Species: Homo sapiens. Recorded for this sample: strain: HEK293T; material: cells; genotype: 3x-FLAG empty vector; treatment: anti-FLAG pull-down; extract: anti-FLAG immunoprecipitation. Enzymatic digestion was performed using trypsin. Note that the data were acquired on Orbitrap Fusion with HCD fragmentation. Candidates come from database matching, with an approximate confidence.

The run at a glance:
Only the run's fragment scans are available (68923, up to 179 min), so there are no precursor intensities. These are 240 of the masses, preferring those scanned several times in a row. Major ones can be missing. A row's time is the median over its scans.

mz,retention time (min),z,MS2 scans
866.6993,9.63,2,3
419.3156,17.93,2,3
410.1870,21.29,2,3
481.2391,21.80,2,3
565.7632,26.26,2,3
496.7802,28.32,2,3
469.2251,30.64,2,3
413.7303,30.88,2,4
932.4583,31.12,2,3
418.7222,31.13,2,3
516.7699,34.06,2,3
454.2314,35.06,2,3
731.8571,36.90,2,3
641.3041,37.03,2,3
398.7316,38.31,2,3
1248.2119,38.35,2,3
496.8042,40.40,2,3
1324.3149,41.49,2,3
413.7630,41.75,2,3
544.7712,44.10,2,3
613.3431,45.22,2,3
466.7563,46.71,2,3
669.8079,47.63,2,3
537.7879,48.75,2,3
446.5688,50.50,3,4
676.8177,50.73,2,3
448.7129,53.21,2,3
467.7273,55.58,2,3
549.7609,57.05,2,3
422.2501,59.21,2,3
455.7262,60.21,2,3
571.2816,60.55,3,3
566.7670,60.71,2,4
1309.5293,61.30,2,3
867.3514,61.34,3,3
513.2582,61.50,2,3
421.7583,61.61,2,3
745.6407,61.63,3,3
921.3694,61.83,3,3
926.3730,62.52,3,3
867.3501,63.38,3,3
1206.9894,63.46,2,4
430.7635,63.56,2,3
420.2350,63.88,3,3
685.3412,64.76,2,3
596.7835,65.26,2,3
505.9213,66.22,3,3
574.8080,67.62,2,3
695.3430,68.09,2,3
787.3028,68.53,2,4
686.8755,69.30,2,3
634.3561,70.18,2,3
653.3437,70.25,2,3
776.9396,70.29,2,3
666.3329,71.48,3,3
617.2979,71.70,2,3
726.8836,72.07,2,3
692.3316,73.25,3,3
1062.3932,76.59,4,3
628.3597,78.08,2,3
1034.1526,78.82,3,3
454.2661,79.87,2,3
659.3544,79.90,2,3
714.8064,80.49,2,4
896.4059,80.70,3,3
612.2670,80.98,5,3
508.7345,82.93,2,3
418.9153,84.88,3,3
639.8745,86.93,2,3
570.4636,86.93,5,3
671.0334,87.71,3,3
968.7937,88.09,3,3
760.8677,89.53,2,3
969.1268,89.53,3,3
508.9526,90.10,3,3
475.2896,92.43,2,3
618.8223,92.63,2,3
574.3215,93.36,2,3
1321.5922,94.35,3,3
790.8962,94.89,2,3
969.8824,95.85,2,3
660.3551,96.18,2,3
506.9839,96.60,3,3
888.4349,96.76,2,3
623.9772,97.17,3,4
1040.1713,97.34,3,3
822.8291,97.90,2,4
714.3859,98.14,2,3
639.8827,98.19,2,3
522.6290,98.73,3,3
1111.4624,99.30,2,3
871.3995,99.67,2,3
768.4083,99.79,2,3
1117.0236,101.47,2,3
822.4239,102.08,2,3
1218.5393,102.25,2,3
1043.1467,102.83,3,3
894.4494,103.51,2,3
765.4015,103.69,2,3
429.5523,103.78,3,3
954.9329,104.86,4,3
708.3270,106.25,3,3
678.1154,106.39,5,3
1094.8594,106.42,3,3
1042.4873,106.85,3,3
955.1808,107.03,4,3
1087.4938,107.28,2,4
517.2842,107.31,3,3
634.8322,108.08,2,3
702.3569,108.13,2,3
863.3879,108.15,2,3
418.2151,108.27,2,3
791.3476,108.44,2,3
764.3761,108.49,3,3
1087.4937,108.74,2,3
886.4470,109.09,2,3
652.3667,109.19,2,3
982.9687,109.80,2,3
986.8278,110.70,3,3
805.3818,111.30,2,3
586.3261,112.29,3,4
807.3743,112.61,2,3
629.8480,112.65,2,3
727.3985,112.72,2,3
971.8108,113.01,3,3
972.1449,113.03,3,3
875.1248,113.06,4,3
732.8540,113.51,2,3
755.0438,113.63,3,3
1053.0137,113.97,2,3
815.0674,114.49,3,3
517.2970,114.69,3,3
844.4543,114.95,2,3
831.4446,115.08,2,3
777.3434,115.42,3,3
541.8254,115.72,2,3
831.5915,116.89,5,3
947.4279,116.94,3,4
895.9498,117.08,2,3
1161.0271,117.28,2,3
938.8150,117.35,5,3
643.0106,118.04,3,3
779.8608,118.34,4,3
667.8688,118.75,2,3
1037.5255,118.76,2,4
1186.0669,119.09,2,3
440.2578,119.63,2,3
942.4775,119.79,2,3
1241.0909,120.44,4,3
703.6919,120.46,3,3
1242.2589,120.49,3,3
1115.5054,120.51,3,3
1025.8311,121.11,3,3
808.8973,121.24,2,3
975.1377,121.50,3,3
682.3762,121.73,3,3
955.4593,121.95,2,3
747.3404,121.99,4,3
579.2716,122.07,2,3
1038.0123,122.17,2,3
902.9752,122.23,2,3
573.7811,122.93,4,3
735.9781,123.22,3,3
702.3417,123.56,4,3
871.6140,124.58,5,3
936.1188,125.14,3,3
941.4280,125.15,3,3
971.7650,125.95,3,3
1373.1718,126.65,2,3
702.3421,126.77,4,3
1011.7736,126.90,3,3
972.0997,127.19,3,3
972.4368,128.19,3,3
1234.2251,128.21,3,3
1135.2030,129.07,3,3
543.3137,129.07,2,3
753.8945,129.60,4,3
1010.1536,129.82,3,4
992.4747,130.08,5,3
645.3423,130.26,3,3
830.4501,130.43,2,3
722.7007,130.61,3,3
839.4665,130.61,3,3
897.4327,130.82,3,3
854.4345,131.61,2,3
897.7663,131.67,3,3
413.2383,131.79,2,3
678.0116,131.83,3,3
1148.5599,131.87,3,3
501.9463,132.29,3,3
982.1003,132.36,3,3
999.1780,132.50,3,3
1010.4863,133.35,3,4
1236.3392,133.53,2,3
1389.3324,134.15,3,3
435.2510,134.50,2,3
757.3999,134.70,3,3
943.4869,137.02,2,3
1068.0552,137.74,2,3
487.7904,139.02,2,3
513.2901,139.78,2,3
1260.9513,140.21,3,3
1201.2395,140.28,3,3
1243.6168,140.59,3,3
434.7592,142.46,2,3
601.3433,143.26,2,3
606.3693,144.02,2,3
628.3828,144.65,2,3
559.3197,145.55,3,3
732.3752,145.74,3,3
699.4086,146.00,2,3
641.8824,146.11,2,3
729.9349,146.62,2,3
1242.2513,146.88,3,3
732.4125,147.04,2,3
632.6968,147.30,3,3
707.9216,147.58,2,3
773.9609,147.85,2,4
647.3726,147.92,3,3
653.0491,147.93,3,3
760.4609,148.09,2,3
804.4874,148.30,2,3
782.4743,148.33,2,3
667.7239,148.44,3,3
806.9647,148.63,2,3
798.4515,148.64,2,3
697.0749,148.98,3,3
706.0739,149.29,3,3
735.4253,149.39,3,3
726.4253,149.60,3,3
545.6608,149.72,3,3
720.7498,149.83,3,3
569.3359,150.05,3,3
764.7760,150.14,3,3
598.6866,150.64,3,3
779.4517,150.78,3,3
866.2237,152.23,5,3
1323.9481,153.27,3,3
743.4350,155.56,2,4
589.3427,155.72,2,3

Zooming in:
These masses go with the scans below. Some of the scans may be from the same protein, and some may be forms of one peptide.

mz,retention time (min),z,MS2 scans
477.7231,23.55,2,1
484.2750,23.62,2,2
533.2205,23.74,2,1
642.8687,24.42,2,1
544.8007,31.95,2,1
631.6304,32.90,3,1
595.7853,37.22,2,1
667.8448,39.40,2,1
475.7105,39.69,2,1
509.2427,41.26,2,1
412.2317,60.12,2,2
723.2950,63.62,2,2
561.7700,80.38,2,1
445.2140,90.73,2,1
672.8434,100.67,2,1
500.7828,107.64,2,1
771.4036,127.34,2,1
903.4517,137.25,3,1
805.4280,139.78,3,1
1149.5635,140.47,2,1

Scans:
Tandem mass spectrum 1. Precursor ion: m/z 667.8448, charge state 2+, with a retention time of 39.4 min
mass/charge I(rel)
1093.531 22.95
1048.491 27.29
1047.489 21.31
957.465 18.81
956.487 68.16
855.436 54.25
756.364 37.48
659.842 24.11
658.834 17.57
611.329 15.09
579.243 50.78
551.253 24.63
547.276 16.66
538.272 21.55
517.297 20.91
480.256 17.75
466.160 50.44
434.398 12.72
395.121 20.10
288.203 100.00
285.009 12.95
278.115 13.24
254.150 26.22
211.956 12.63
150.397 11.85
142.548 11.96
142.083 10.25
Annotation:
* 288.203 = y2
* 756.364 = y6
* 855.436 = y7
* 956.487 = y8
* 1093.531 = y9
* 547.276 = y9++
* 480.256 = b5
* 1047.489 = b10
* 538.272 = y9-H2O++
* 658.834 = precursor-H2O++
* 1048.491 = b10 M+1
Putative IDs:
1. GALHTVSHEDIR - strong
Protein: Liprin-alpha-1 (PPFIA1, Q13136)

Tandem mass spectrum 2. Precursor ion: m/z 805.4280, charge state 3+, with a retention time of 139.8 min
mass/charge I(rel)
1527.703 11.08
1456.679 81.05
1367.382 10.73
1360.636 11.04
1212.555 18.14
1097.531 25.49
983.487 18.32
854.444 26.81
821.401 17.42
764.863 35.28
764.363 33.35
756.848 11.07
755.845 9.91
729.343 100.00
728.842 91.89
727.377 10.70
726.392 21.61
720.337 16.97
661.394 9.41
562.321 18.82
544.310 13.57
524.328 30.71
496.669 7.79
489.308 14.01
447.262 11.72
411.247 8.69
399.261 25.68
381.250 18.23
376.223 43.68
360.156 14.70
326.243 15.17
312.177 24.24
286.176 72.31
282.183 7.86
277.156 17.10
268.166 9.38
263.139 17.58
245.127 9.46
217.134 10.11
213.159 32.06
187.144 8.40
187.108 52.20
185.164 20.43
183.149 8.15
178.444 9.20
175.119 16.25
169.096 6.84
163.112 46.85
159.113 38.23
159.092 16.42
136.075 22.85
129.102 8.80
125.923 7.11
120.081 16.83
Annotation:
* 175.119 = y1
* 312.177 = y2
* 411.247 = y3
* 524.328 = y4
* 726.392 = y6
* 854.444 = y7
* 983.487 = y8
* 1097.531 = y9
* 1212.555 = y10
* 1456.679 = y12
* 728.842 = y12++
* 1527.703 = y13
* 764.363 = y13++
* 187.108 = b2
* 286.176 = b3
* 399.261 = b4
* 562.321 = b5
* 661.394 = b6
* 720.337 = y12-NH3++
* 755.845 = y13-NH3++
* 169.096 = b2-H2O
* 268.166 = b3-H2O
* 381.250 = b4-H2O
* 544.310 = b5-H2O
* 159.113 = a2
* 185.164 = int. VL-CO
* 213.159 = int. VL
* 217.134 = int. PF-CO
* 245.127 = int. PF
* 263.139 = int. YV
* 277.156 = int. LY
* 282.183 = int. LAP
* 326.243 = int. VIL
* 360.156 = int. PFD
* 376.223 = int. VLY
* 489.308 = int. LYVI
* 120.081 = F immonium
* 136.075 = Y immonium
* 729.343 = y12++ M+1
* 764.863 = y13++ M+1
Putative IDs:
1. SVVLYVILAPFDNEQSDLVHR - very strong
Protein: 26S proteasome non-ATPase regulatory subunit 12 (PSMD12, O00232)

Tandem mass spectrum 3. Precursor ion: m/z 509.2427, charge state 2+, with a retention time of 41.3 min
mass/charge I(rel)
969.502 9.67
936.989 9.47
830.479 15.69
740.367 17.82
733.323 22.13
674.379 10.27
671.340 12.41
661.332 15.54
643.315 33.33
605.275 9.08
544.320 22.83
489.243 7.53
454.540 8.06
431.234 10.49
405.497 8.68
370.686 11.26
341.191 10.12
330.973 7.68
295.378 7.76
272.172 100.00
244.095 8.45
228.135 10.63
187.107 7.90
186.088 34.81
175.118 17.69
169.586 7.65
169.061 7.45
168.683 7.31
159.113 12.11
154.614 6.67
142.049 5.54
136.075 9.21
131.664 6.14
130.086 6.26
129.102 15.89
Annotation:
* 175.118 = y1
* 272.172 = y2
* 605.275 = y5
* 733.323 = y6
* 186.088 = b2
* 169.061 = b2-NH3
Putative IDs:
1. GQVQMSDPR - very strong
Protein: Cleavage stimulation factor subunit 2 tau variant (CSTF2T, Q9H0L4)

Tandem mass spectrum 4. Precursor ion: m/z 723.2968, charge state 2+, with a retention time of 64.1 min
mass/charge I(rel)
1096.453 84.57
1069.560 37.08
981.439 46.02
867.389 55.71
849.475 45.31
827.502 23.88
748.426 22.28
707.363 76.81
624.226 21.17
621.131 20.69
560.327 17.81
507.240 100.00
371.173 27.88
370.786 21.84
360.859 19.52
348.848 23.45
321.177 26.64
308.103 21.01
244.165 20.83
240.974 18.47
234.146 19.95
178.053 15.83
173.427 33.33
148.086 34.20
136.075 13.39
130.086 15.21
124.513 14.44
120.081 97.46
Annotation:
* 234.146 = y2
* 321.177 = y3
* 507.240 = y5
* 707.363 = y7
* 867.389 = y8
* 981.439 = y9
* 1096.453 = y10
* 130.086 = y1-NH3
* 120.081 = F immonium
Putative IDs:
1. DSFDNC[Carbamidomethyl]SLGESSK - very strong
Protein: Telomere-associated protein RIF1 (RIF1, Q5UIP0)

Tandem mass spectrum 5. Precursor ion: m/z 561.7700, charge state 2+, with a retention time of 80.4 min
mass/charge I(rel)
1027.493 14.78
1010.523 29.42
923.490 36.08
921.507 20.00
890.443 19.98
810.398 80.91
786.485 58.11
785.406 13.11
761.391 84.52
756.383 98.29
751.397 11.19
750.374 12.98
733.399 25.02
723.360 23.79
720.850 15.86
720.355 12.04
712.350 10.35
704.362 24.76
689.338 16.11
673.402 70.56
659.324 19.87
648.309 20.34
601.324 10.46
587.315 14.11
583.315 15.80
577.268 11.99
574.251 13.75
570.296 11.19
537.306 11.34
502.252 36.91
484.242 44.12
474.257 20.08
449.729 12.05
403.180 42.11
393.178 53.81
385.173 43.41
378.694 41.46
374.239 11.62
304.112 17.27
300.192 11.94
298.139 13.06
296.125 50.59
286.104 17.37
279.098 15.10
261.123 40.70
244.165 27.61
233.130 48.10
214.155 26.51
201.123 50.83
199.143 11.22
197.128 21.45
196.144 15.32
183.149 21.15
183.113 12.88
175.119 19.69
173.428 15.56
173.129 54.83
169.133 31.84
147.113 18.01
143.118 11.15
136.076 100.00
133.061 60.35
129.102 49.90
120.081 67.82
Annotation:
* 133.061 = y1
* 296.125 = y2
* 393.178 = y3
* 720.355 = y6
* 403.180 = b4
* 502.252 = b5
* 601.324 = b6
* 279.098 = y2-NH3
* 385.173 = b4-H2O
* 484.242 = b5-H2O
* 583.315 = b6-H2O
* 712.350 = b7-H2O
* 474.257 = a5
* 286.104 = int. SDT-H2O
* 300.192 = int. TVV
* 304.112 = int. SDT
* 136.076 = Y immonium
Putative IDs:
1. VSDTVVEPYN - very strong
Protein: Tubulin beta chain (TUBB, P07437) (or a close relative)

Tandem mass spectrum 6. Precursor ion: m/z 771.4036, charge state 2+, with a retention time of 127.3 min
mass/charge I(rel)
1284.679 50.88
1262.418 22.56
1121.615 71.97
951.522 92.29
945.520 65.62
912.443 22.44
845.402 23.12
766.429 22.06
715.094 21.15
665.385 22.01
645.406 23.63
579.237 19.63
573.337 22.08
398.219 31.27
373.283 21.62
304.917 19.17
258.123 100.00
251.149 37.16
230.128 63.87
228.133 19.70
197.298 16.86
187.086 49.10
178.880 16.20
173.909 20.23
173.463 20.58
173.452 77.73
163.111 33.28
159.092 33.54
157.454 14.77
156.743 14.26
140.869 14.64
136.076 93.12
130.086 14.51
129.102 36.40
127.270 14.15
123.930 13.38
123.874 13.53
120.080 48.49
Annotation:
* 373.283 = y3
* 665.385 = y5
* 766.429 = y6
* 1121.615 = y10
* 1284.679 = y11
* 258.123 = b2
* 129.102 = y1-H2O
* 130.086 = y1-NH3
* 230.128 = a2
* 228.133 = int. GLG
* 136.076 = Y immonium
* 159.092 = W immonium
Putative IDs:
1. AWYGLGQTYEILK - very strong
Protein: Cell division cycle protein 23 homolog (CDC23, Q9UJX2)

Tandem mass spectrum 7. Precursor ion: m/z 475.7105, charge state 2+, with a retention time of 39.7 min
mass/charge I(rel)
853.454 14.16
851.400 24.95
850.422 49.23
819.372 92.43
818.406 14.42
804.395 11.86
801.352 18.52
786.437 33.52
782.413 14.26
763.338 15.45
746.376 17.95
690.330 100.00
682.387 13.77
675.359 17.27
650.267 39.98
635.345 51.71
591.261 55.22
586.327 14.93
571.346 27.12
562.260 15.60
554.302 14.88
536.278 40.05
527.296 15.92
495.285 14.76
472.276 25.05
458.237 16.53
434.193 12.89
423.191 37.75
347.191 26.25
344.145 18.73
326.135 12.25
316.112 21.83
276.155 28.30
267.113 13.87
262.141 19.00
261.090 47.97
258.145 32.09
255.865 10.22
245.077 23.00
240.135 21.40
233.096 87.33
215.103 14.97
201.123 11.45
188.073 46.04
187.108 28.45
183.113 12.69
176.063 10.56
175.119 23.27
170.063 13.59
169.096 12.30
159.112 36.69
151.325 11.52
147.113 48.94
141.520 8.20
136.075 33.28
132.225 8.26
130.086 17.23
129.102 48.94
Annotation:
* 147.113 = y1
* 276.155 = y2
* 347.191 = y3
* 591.261 = y5
* 690.330 = y6
* 819.372 = y7
* 261.090 = b2
* 129.102 = y1-H2O
* 130.086 = y1-NH3
* 258.145 = y2-H2O
* 233.096 = a2
* 316.112 = int. DEA
* 326.135 = int. EVD-H2O
* 344.145 = int. EVD
Putative IDs:
1. MEVDEAEK - very strong
Protein: 26S proteasome non-ATPase regulatory subunit 1 (PSMD1, Q99460)

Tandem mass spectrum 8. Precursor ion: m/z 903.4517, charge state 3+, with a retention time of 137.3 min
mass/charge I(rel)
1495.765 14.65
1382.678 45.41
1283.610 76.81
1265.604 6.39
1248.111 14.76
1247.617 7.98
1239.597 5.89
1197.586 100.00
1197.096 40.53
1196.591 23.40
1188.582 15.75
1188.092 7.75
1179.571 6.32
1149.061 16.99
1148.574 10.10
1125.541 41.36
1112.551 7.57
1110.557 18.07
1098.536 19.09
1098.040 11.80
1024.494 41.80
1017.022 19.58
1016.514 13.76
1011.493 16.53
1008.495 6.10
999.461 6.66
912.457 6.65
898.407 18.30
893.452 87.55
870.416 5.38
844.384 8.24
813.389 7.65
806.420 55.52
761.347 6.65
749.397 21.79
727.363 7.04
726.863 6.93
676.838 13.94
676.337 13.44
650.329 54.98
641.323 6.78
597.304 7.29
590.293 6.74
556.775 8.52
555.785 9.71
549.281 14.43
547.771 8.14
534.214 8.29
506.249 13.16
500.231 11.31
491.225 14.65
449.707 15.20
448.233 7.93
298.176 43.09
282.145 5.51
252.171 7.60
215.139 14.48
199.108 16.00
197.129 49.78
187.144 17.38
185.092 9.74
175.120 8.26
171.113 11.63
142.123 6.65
Annotation:
* 175.120 = y1
* 448.233 = y3
* 549.281 = y4
* 650.329 = y5
* 749.397 = y6
* 806.420 = y7
* 893.452 = y8
* 1024.494 = y9
* 1125.541 = y10
* 1196.591 = y11
* 1283.610 = y12
* 1382.678 = y13
* 1495.765 = y14
* 1016.514 = y19++
* 1098.040 = y20++
* 1148.574 = y21++
* 1197.096 = y22++
* 1247.617 = y23++
* 215.139 = b2
* 1265.604 = y12-H2O
* 1188.092 = y22-H2O++
* 1188.582 = y22-NH3++
* 197.129 = b2-H2O
* 298.176 = b3-H2O
* 187.144 = a2
* 171.113 = int. TP-CO
* 199.108 = int. TP
* 1017.022 = y19++ M+1
* 1098.536 = y20++ M+1
* 1248.111 = y23++ M+1
Putative IDs:
1. LTTPTYGDLNHLVSATMSGVTTC[Carbamidomethyl]LR - very strong
Protein: Tubulin beta chain (TUBB, P07437) (or a close relative)

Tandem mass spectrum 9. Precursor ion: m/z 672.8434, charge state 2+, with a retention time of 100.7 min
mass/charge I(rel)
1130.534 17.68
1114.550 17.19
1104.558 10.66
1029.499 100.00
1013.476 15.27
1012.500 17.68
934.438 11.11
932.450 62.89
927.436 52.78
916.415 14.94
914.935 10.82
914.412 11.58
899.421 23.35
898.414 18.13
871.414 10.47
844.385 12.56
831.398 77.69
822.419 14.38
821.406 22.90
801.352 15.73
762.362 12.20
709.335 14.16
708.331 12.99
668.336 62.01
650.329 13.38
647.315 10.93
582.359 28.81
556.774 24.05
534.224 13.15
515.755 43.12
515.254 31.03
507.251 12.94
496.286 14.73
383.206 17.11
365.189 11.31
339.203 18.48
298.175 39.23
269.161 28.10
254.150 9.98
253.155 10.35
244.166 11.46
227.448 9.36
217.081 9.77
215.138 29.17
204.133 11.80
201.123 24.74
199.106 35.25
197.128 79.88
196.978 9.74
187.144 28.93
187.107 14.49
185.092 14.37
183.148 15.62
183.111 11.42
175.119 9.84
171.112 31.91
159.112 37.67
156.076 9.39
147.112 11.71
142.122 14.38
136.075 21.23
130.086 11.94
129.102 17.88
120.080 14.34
Annotation:
* 269.161 = y2
* 383.206 = y3
* 496.286 = y4
* 668.336 = y6
* 831.398 = y7
* 932.450 = y8
* 1029.499 = y9
* 515.254 = y9++
* 1130.534 = y10
* 215.138 = b2
* 650.329 = y6-H2O
* 556.774 = y10-H2O++
* 197.128 = b2-H2O
* 298.175 = b3-H2O
* 187.144 = a2
* 171.112 = int. TP-CO
* 199.106 = int. TP
* 136.075 = Y immonium
Putative IDs:
1. LTTPTYGDLNHL - very strong
Protein: Tubulin beta chain (TUBB, P07437) (or a close relative)

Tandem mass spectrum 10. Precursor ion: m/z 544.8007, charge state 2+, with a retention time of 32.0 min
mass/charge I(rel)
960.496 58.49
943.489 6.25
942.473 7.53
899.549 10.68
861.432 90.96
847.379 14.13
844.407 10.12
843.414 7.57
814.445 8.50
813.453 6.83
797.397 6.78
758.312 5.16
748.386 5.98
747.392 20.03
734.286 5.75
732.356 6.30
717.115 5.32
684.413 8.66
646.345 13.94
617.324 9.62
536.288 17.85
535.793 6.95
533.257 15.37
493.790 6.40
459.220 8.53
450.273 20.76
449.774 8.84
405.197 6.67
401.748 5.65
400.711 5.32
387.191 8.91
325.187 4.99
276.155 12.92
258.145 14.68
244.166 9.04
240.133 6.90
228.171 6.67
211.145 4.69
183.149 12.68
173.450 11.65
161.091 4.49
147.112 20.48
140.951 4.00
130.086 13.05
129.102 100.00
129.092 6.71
Annotation:
* 147.112 = y1
* 276.155 = y2
* 405.197 = y3
* 533.257 = y4
* 646.345 = y5
* 747.392 = y6
* 861.432 = y7
* 960.496 = y8
* 228.171 = b2
* 684.413 = b6
* 813.453 = b7
* 942.473 = b8
* 129.102 = y1-H2O
* 130.086 = y1-NH3
* 258.145 = y2-H2O
* 387.191 = y3-H2O
* 843.414 = y7-H2O
* 844.407 = y7-NH3
* 943.489 = y8-NH3
* 211.145 = b2-NH3
* 325.187 = b3-NH3
* 535.793 = precursor-H2O++
* 536.288 = precursor-NH3++
Putative IDs:
1. KVNTLQEEK - very strong
Protein: Zinc finger and BTB domain-containing protein 24 (ZBTB24, O43167)

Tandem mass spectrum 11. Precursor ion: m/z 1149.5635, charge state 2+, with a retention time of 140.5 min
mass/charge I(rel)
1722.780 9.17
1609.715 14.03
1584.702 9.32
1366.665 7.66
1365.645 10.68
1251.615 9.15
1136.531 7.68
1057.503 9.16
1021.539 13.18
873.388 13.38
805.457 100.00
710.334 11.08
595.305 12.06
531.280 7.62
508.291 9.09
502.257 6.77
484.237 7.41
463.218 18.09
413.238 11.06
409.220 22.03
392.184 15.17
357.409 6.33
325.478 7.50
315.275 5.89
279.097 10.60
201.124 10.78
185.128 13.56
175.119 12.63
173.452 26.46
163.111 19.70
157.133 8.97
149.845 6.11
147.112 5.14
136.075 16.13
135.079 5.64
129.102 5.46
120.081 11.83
Annotation:
* 175.119 = y1
* 409.220 = y3
* 508.291 = y4
* 805.457 = y7
* 1021.539 = y9
* 1251.615 = y11
* 1365.645 = y12
* 1609.715 = y14
* 1057.503 = y18++
* 185.128 = b2
* 413.238 = b4
* 157.133 = a2
* 201.124 = int. SL
* 279.097 = int. DY
* 392.184 = int. LDY
* 120.081 = F immonium
* 136.075 = Y immonium
Putative IDs:
1. ALLDYLDENTETDPSLVFSR - very strong
Protein: Nipped-B-like protein (NIPBL, Q6KC79)

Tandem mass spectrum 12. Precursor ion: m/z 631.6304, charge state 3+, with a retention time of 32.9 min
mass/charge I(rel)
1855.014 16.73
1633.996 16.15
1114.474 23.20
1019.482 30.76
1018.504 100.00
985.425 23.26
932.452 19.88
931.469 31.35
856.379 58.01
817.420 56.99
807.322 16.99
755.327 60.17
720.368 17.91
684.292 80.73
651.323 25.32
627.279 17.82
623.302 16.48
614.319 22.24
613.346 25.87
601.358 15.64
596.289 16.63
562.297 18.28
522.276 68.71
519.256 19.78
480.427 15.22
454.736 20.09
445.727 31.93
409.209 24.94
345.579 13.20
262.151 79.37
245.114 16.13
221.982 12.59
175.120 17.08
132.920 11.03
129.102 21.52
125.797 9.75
Annotation:
* 175.120 = y1
* 262.151 = y2
* 627.279 = y5
* 684.292 = y6
* 755.327 = y7
* 856.379 = y8
* 985.425 = y9
* 1114.474 = y10
* 522.276 = b4
* 651.323 = b5
* 454.736 = b7++
* 519.256 = b8++
* 445.727 = b7-H2O++
* 1019.482 = b8-H2O
* 596.289 = b10-H2O++
Putative IDs:
1. RLHDEKEETAGSYDSR - very strong
Protein: Protein diaphanous homolog 1 (DIAPH1, O60610)

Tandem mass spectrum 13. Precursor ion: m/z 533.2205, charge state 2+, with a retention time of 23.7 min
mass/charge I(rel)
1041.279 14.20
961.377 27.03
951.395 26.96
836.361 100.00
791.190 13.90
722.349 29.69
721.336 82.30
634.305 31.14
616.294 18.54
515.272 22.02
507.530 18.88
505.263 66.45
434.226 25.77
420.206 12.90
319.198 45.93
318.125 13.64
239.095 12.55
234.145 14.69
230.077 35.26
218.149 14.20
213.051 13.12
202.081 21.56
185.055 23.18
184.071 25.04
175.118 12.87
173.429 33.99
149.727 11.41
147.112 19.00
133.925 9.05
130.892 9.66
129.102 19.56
Annotation:
* 147.112 = y1
* 218.149 = y2
* 319.198 = y3
* 434.226 = y4
* 505.263 = y5
* 634.305 = y6
* 721.336 = y7
* 836.361 = y8
* 951.395 = y9
* 230.077 = b2
* 129.102 = y1-H2O
* 616.294 = y6-H2O
* 213.051 = b2-NH3
* 202.081 = a2
Putative IDs:
1. NDDSEADTAK - very strong
Protein: Telomere-associated protein RIF1 (RIF1, Q5UIP0)

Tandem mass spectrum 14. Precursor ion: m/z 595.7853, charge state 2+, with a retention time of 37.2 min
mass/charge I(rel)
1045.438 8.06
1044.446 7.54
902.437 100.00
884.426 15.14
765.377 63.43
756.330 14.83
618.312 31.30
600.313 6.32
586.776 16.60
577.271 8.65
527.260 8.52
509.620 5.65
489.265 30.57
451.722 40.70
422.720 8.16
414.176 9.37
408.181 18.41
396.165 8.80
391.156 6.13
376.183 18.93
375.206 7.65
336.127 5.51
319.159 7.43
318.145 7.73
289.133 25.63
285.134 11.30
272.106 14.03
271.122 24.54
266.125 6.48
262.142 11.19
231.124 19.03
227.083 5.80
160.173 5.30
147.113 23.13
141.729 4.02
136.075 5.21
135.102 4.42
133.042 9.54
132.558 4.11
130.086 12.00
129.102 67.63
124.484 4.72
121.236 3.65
Annotation:
* 147.113 = y1
* 262.142 = y2
* 319.159 = y3
* 376.183 = y4
* 489.265 = y5
* 618.312 = y6
* 765.377 = y7
* 902.437 = y8
* 451.722 = y8++
* 289.133 = b2
* 129.102 = y1-H2O
* 130.086 = y1-NH3
* 884.426 = y8-H2O
* 271.122 = b2-H2O
* 272.106 = b2-NH3
* 408.181 = b3-H2O
* 133.042 = a1
* 586.776 = precursor-H2O++
* 285.134 = int. HF
* 396.165 = int. HFE-H2O
* 414.176 = int. HFE
* 527.260 = int. HFEL
Putative IDs:
1. C[Carbamidomethyl]KHFELGGDK - very strong
Protein: Large ribosomal subunit protein eL42 (RPL36A, P83881) (or a close relative)

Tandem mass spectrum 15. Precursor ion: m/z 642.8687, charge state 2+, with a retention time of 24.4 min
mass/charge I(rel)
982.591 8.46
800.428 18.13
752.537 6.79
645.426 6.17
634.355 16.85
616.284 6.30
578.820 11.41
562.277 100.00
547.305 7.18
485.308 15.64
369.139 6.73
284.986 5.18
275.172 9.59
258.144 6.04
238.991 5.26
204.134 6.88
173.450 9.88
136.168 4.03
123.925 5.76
Annotation:
* 275.172 = y2
* 485.308 = y4
* 800.428 = b6
* 258.144 = y2-NH3
* 634.355 = precursor-NH3++
Putative IDs:
1. RKEEEKPLQK - weak
Protein: Telomere-associated protein RIF1 (RIF1, Q5UIP0), if the peptide is right

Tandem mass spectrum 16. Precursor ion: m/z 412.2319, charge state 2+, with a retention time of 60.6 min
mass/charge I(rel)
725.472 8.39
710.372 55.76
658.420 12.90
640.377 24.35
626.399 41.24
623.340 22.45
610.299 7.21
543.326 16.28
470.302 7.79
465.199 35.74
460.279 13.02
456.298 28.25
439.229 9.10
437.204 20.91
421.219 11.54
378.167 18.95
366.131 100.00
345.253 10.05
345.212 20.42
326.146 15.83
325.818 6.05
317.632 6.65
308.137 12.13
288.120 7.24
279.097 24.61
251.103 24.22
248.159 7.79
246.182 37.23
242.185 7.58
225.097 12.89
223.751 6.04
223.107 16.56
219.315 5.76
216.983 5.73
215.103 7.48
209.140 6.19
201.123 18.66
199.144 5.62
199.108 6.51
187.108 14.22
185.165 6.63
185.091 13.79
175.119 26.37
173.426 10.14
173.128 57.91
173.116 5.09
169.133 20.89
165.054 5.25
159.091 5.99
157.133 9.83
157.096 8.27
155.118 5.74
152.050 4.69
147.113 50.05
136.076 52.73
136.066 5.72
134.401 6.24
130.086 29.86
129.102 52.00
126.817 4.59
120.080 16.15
Annotation:
* 147.113 = y1
* 246.182 = y2
* 345.253 = y3
* 460.279 = y4
* 623.340 = y5
* 710.372 = y6
* 201.123 = b2
* 129.102 = y1-H2O
* 130.086 = y1-NH3
* 173.128 = a2
* 366.131 = int. SYD
* 378.167 = int. YDV
* 465.199 = int. SYDV
* 136.076 = Y immonium
Putative IDs:
1. ISYDVVK - very strong
Protein: Coatomer subunit gamma-2 (COPG2, Q9UBF2)

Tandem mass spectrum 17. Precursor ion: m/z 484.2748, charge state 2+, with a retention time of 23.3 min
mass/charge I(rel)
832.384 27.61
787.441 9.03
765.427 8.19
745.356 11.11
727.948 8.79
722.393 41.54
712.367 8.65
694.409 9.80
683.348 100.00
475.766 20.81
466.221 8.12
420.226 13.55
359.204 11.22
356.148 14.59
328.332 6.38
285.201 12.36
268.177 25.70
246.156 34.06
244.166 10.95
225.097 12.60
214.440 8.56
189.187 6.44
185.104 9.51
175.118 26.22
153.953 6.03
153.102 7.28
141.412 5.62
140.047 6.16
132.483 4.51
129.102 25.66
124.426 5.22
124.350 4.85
Annotation:
* 175.118 = y1
* 246.156 = y2
* 683.348 = y7
* 420.226 = y8++
* 285.201 = b2
* 722.393 = b7
* 268.177 = b2-NH3
* 475.766 = precursor-NH3++
Putative IDs:
1. KRPGGPEAR - very strong
Protein: Zinc finger and BTB domain-containing protein 24 (ZBTB24, O43167)

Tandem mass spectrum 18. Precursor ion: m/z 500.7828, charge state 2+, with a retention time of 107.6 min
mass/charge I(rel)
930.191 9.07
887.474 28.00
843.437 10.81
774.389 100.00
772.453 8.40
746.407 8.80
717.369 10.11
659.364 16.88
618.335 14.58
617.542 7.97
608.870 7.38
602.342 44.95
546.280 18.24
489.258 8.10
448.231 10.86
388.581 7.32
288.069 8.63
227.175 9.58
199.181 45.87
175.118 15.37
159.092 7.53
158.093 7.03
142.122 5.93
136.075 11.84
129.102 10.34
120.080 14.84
Annotation:
* 175.118 = y1
* 489.258 = y3
* 602.342 = y4
* 717.369 = y5
* 774.389 = y6
* 887.474 = y7
* 227.175 = b2
* 158.093 = y1-NH3
* 199.181 = a2
* 159.092 = W immonium
Putative IDs:
1. LLGDLWQR - very strong
Protein: Activating signal cointegrator 1 complex subunit 2 (ASCC2, Q9H1I8)

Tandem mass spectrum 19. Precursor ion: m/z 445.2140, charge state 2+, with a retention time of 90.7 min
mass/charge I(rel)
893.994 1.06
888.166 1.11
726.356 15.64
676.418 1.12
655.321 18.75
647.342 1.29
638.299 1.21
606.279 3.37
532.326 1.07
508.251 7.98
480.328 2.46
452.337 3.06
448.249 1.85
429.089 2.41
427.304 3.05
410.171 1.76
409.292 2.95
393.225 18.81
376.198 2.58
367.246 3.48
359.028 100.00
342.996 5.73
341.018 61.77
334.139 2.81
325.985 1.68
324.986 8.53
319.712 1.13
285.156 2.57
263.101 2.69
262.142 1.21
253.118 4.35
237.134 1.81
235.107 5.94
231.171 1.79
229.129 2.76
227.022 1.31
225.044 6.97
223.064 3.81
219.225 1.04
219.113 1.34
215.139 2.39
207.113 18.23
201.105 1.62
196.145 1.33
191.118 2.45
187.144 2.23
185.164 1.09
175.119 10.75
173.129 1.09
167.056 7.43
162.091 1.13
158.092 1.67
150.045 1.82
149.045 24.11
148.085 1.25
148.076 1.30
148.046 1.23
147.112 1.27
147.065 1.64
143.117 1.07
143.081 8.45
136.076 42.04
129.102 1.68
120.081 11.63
Annotation:
* 175.119 = y1
* 393.225 = y3
* 508.251 = y4
* 655.321 = y5
* 726.356 = y6
* 235.107 = b2
* 158.092 = y1-NH3
* 229.129 = y2-NH3
* 376.198 = y3-NH3
* 638.299 = y5-NH3
* 207.113 = a2
* 334.139 = int. AFD
* 410.171 = int. FDF
* 120.081 = F immonium
* 136.076 = Y immonium
Putative IDs:
1. YAFDFAR - very strong
Protein: DCN1-like protein 5 (DCUN1D5, Q9BTE7) (or a close relative)

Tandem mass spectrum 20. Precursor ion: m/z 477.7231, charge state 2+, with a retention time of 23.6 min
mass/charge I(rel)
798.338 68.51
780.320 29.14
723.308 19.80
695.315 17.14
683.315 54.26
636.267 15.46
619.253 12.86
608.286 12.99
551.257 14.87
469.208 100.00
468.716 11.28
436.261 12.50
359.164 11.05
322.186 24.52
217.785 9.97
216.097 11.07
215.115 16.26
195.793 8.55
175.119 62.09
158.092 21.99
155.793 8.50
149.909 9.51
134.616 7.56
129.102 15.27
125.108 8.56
Annotation:
* 175.119 = y1
* 683.315 = y7
* 798.338 = y8
* 636.267 = b6
* 723.308 = b7
* 780.320 = b8
* 158.092 = y1-NH3
* 215.115 = y2-NH3
* 359.164 = y4-NH3
* 608.286 = y6-H2O
* 619.253 = b6-NH3
* 695.315 = a7
* 468.716 = precursor-H2O++
* 469.208 = precursor-NH3++
Putative IDs:
1. RDGSYGSGR - very strong
Protein: Serine/arginine-rich splicing factor 4 (SRSF4, Q08170)

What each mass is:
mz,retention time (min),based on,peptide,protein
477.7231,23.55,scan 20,RDGSYGSGR,SRSF4
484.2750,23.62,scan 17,KRPGGPEAR,ZBTB24
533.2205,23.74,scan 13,NDDSEADTAK,RIF1
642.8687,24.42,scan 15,RKEEEKPLQK (uncertain),"RIF1, if the peptide is right"
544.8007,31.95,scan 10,KVNTLQEEK,ZBTB24
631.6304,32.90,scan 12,RLHDEKEETAGSYDSR,DIAPH1
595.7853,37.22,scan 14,C[Carbamidomethyl]KHFELGGDK,RPL36A (or a close relative)
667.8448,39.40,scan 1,GALHTVSHEDIR,PPFIA1
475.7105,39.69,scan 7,MEVDEAEK,PSMD1
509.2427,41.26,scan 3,GQVQMSDPR,CSTF2T
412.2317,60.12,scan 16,ISYDVVK,COPG2
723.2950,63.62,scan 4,DSFDNC[Carbamidomethyl]SLGESSK,RIF1
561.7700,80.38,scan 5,VSDTVVEPYN,TUBB (or a close relative)
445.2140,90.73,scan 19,YAFDFAR,DCUN1D5 (or a close relative)
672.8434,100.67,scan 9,LTTPTYGDLNHL,TUBB (or a close relative)
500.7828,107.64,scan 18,LLGDLWQR,ASCC2
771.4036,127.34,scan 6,AWYGLGQTYEILK,CDC23
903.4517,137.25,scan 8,LTTPTYGDLNHLVSATMSGVTTC[Carbamidomethyl]LR,TUBB (or a close relative)
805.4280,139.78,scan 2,SVVLYVILAPFDNEQSDLVHR,PSMD12
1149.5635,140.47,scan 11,ALLDYLDENTETDPSLVFSR,NIPBL

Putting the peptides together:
- Scans 4 and 13: 2 peptides of Telomere-associated protein RIF1 (RIF1, Q5UIP0). These scans cover residues 1687-1699 and 1949-1958 of its 2472 residues. Scan 15 may belong here too.
- Scans 5, 8 and 9: 3 peptides of Tubulin beta chain (TUBB, P07437). These scans cover residues 175-184 and 217-241 of its 444 residues. Each could also come from a close relative.
- Scans 10 and 17: 2 peptides of Zinc finger and BTB domain-containing protein 24 (ZBTB24, O43167). These scans cover residues 167-175 and 287-295 of its 697 residues.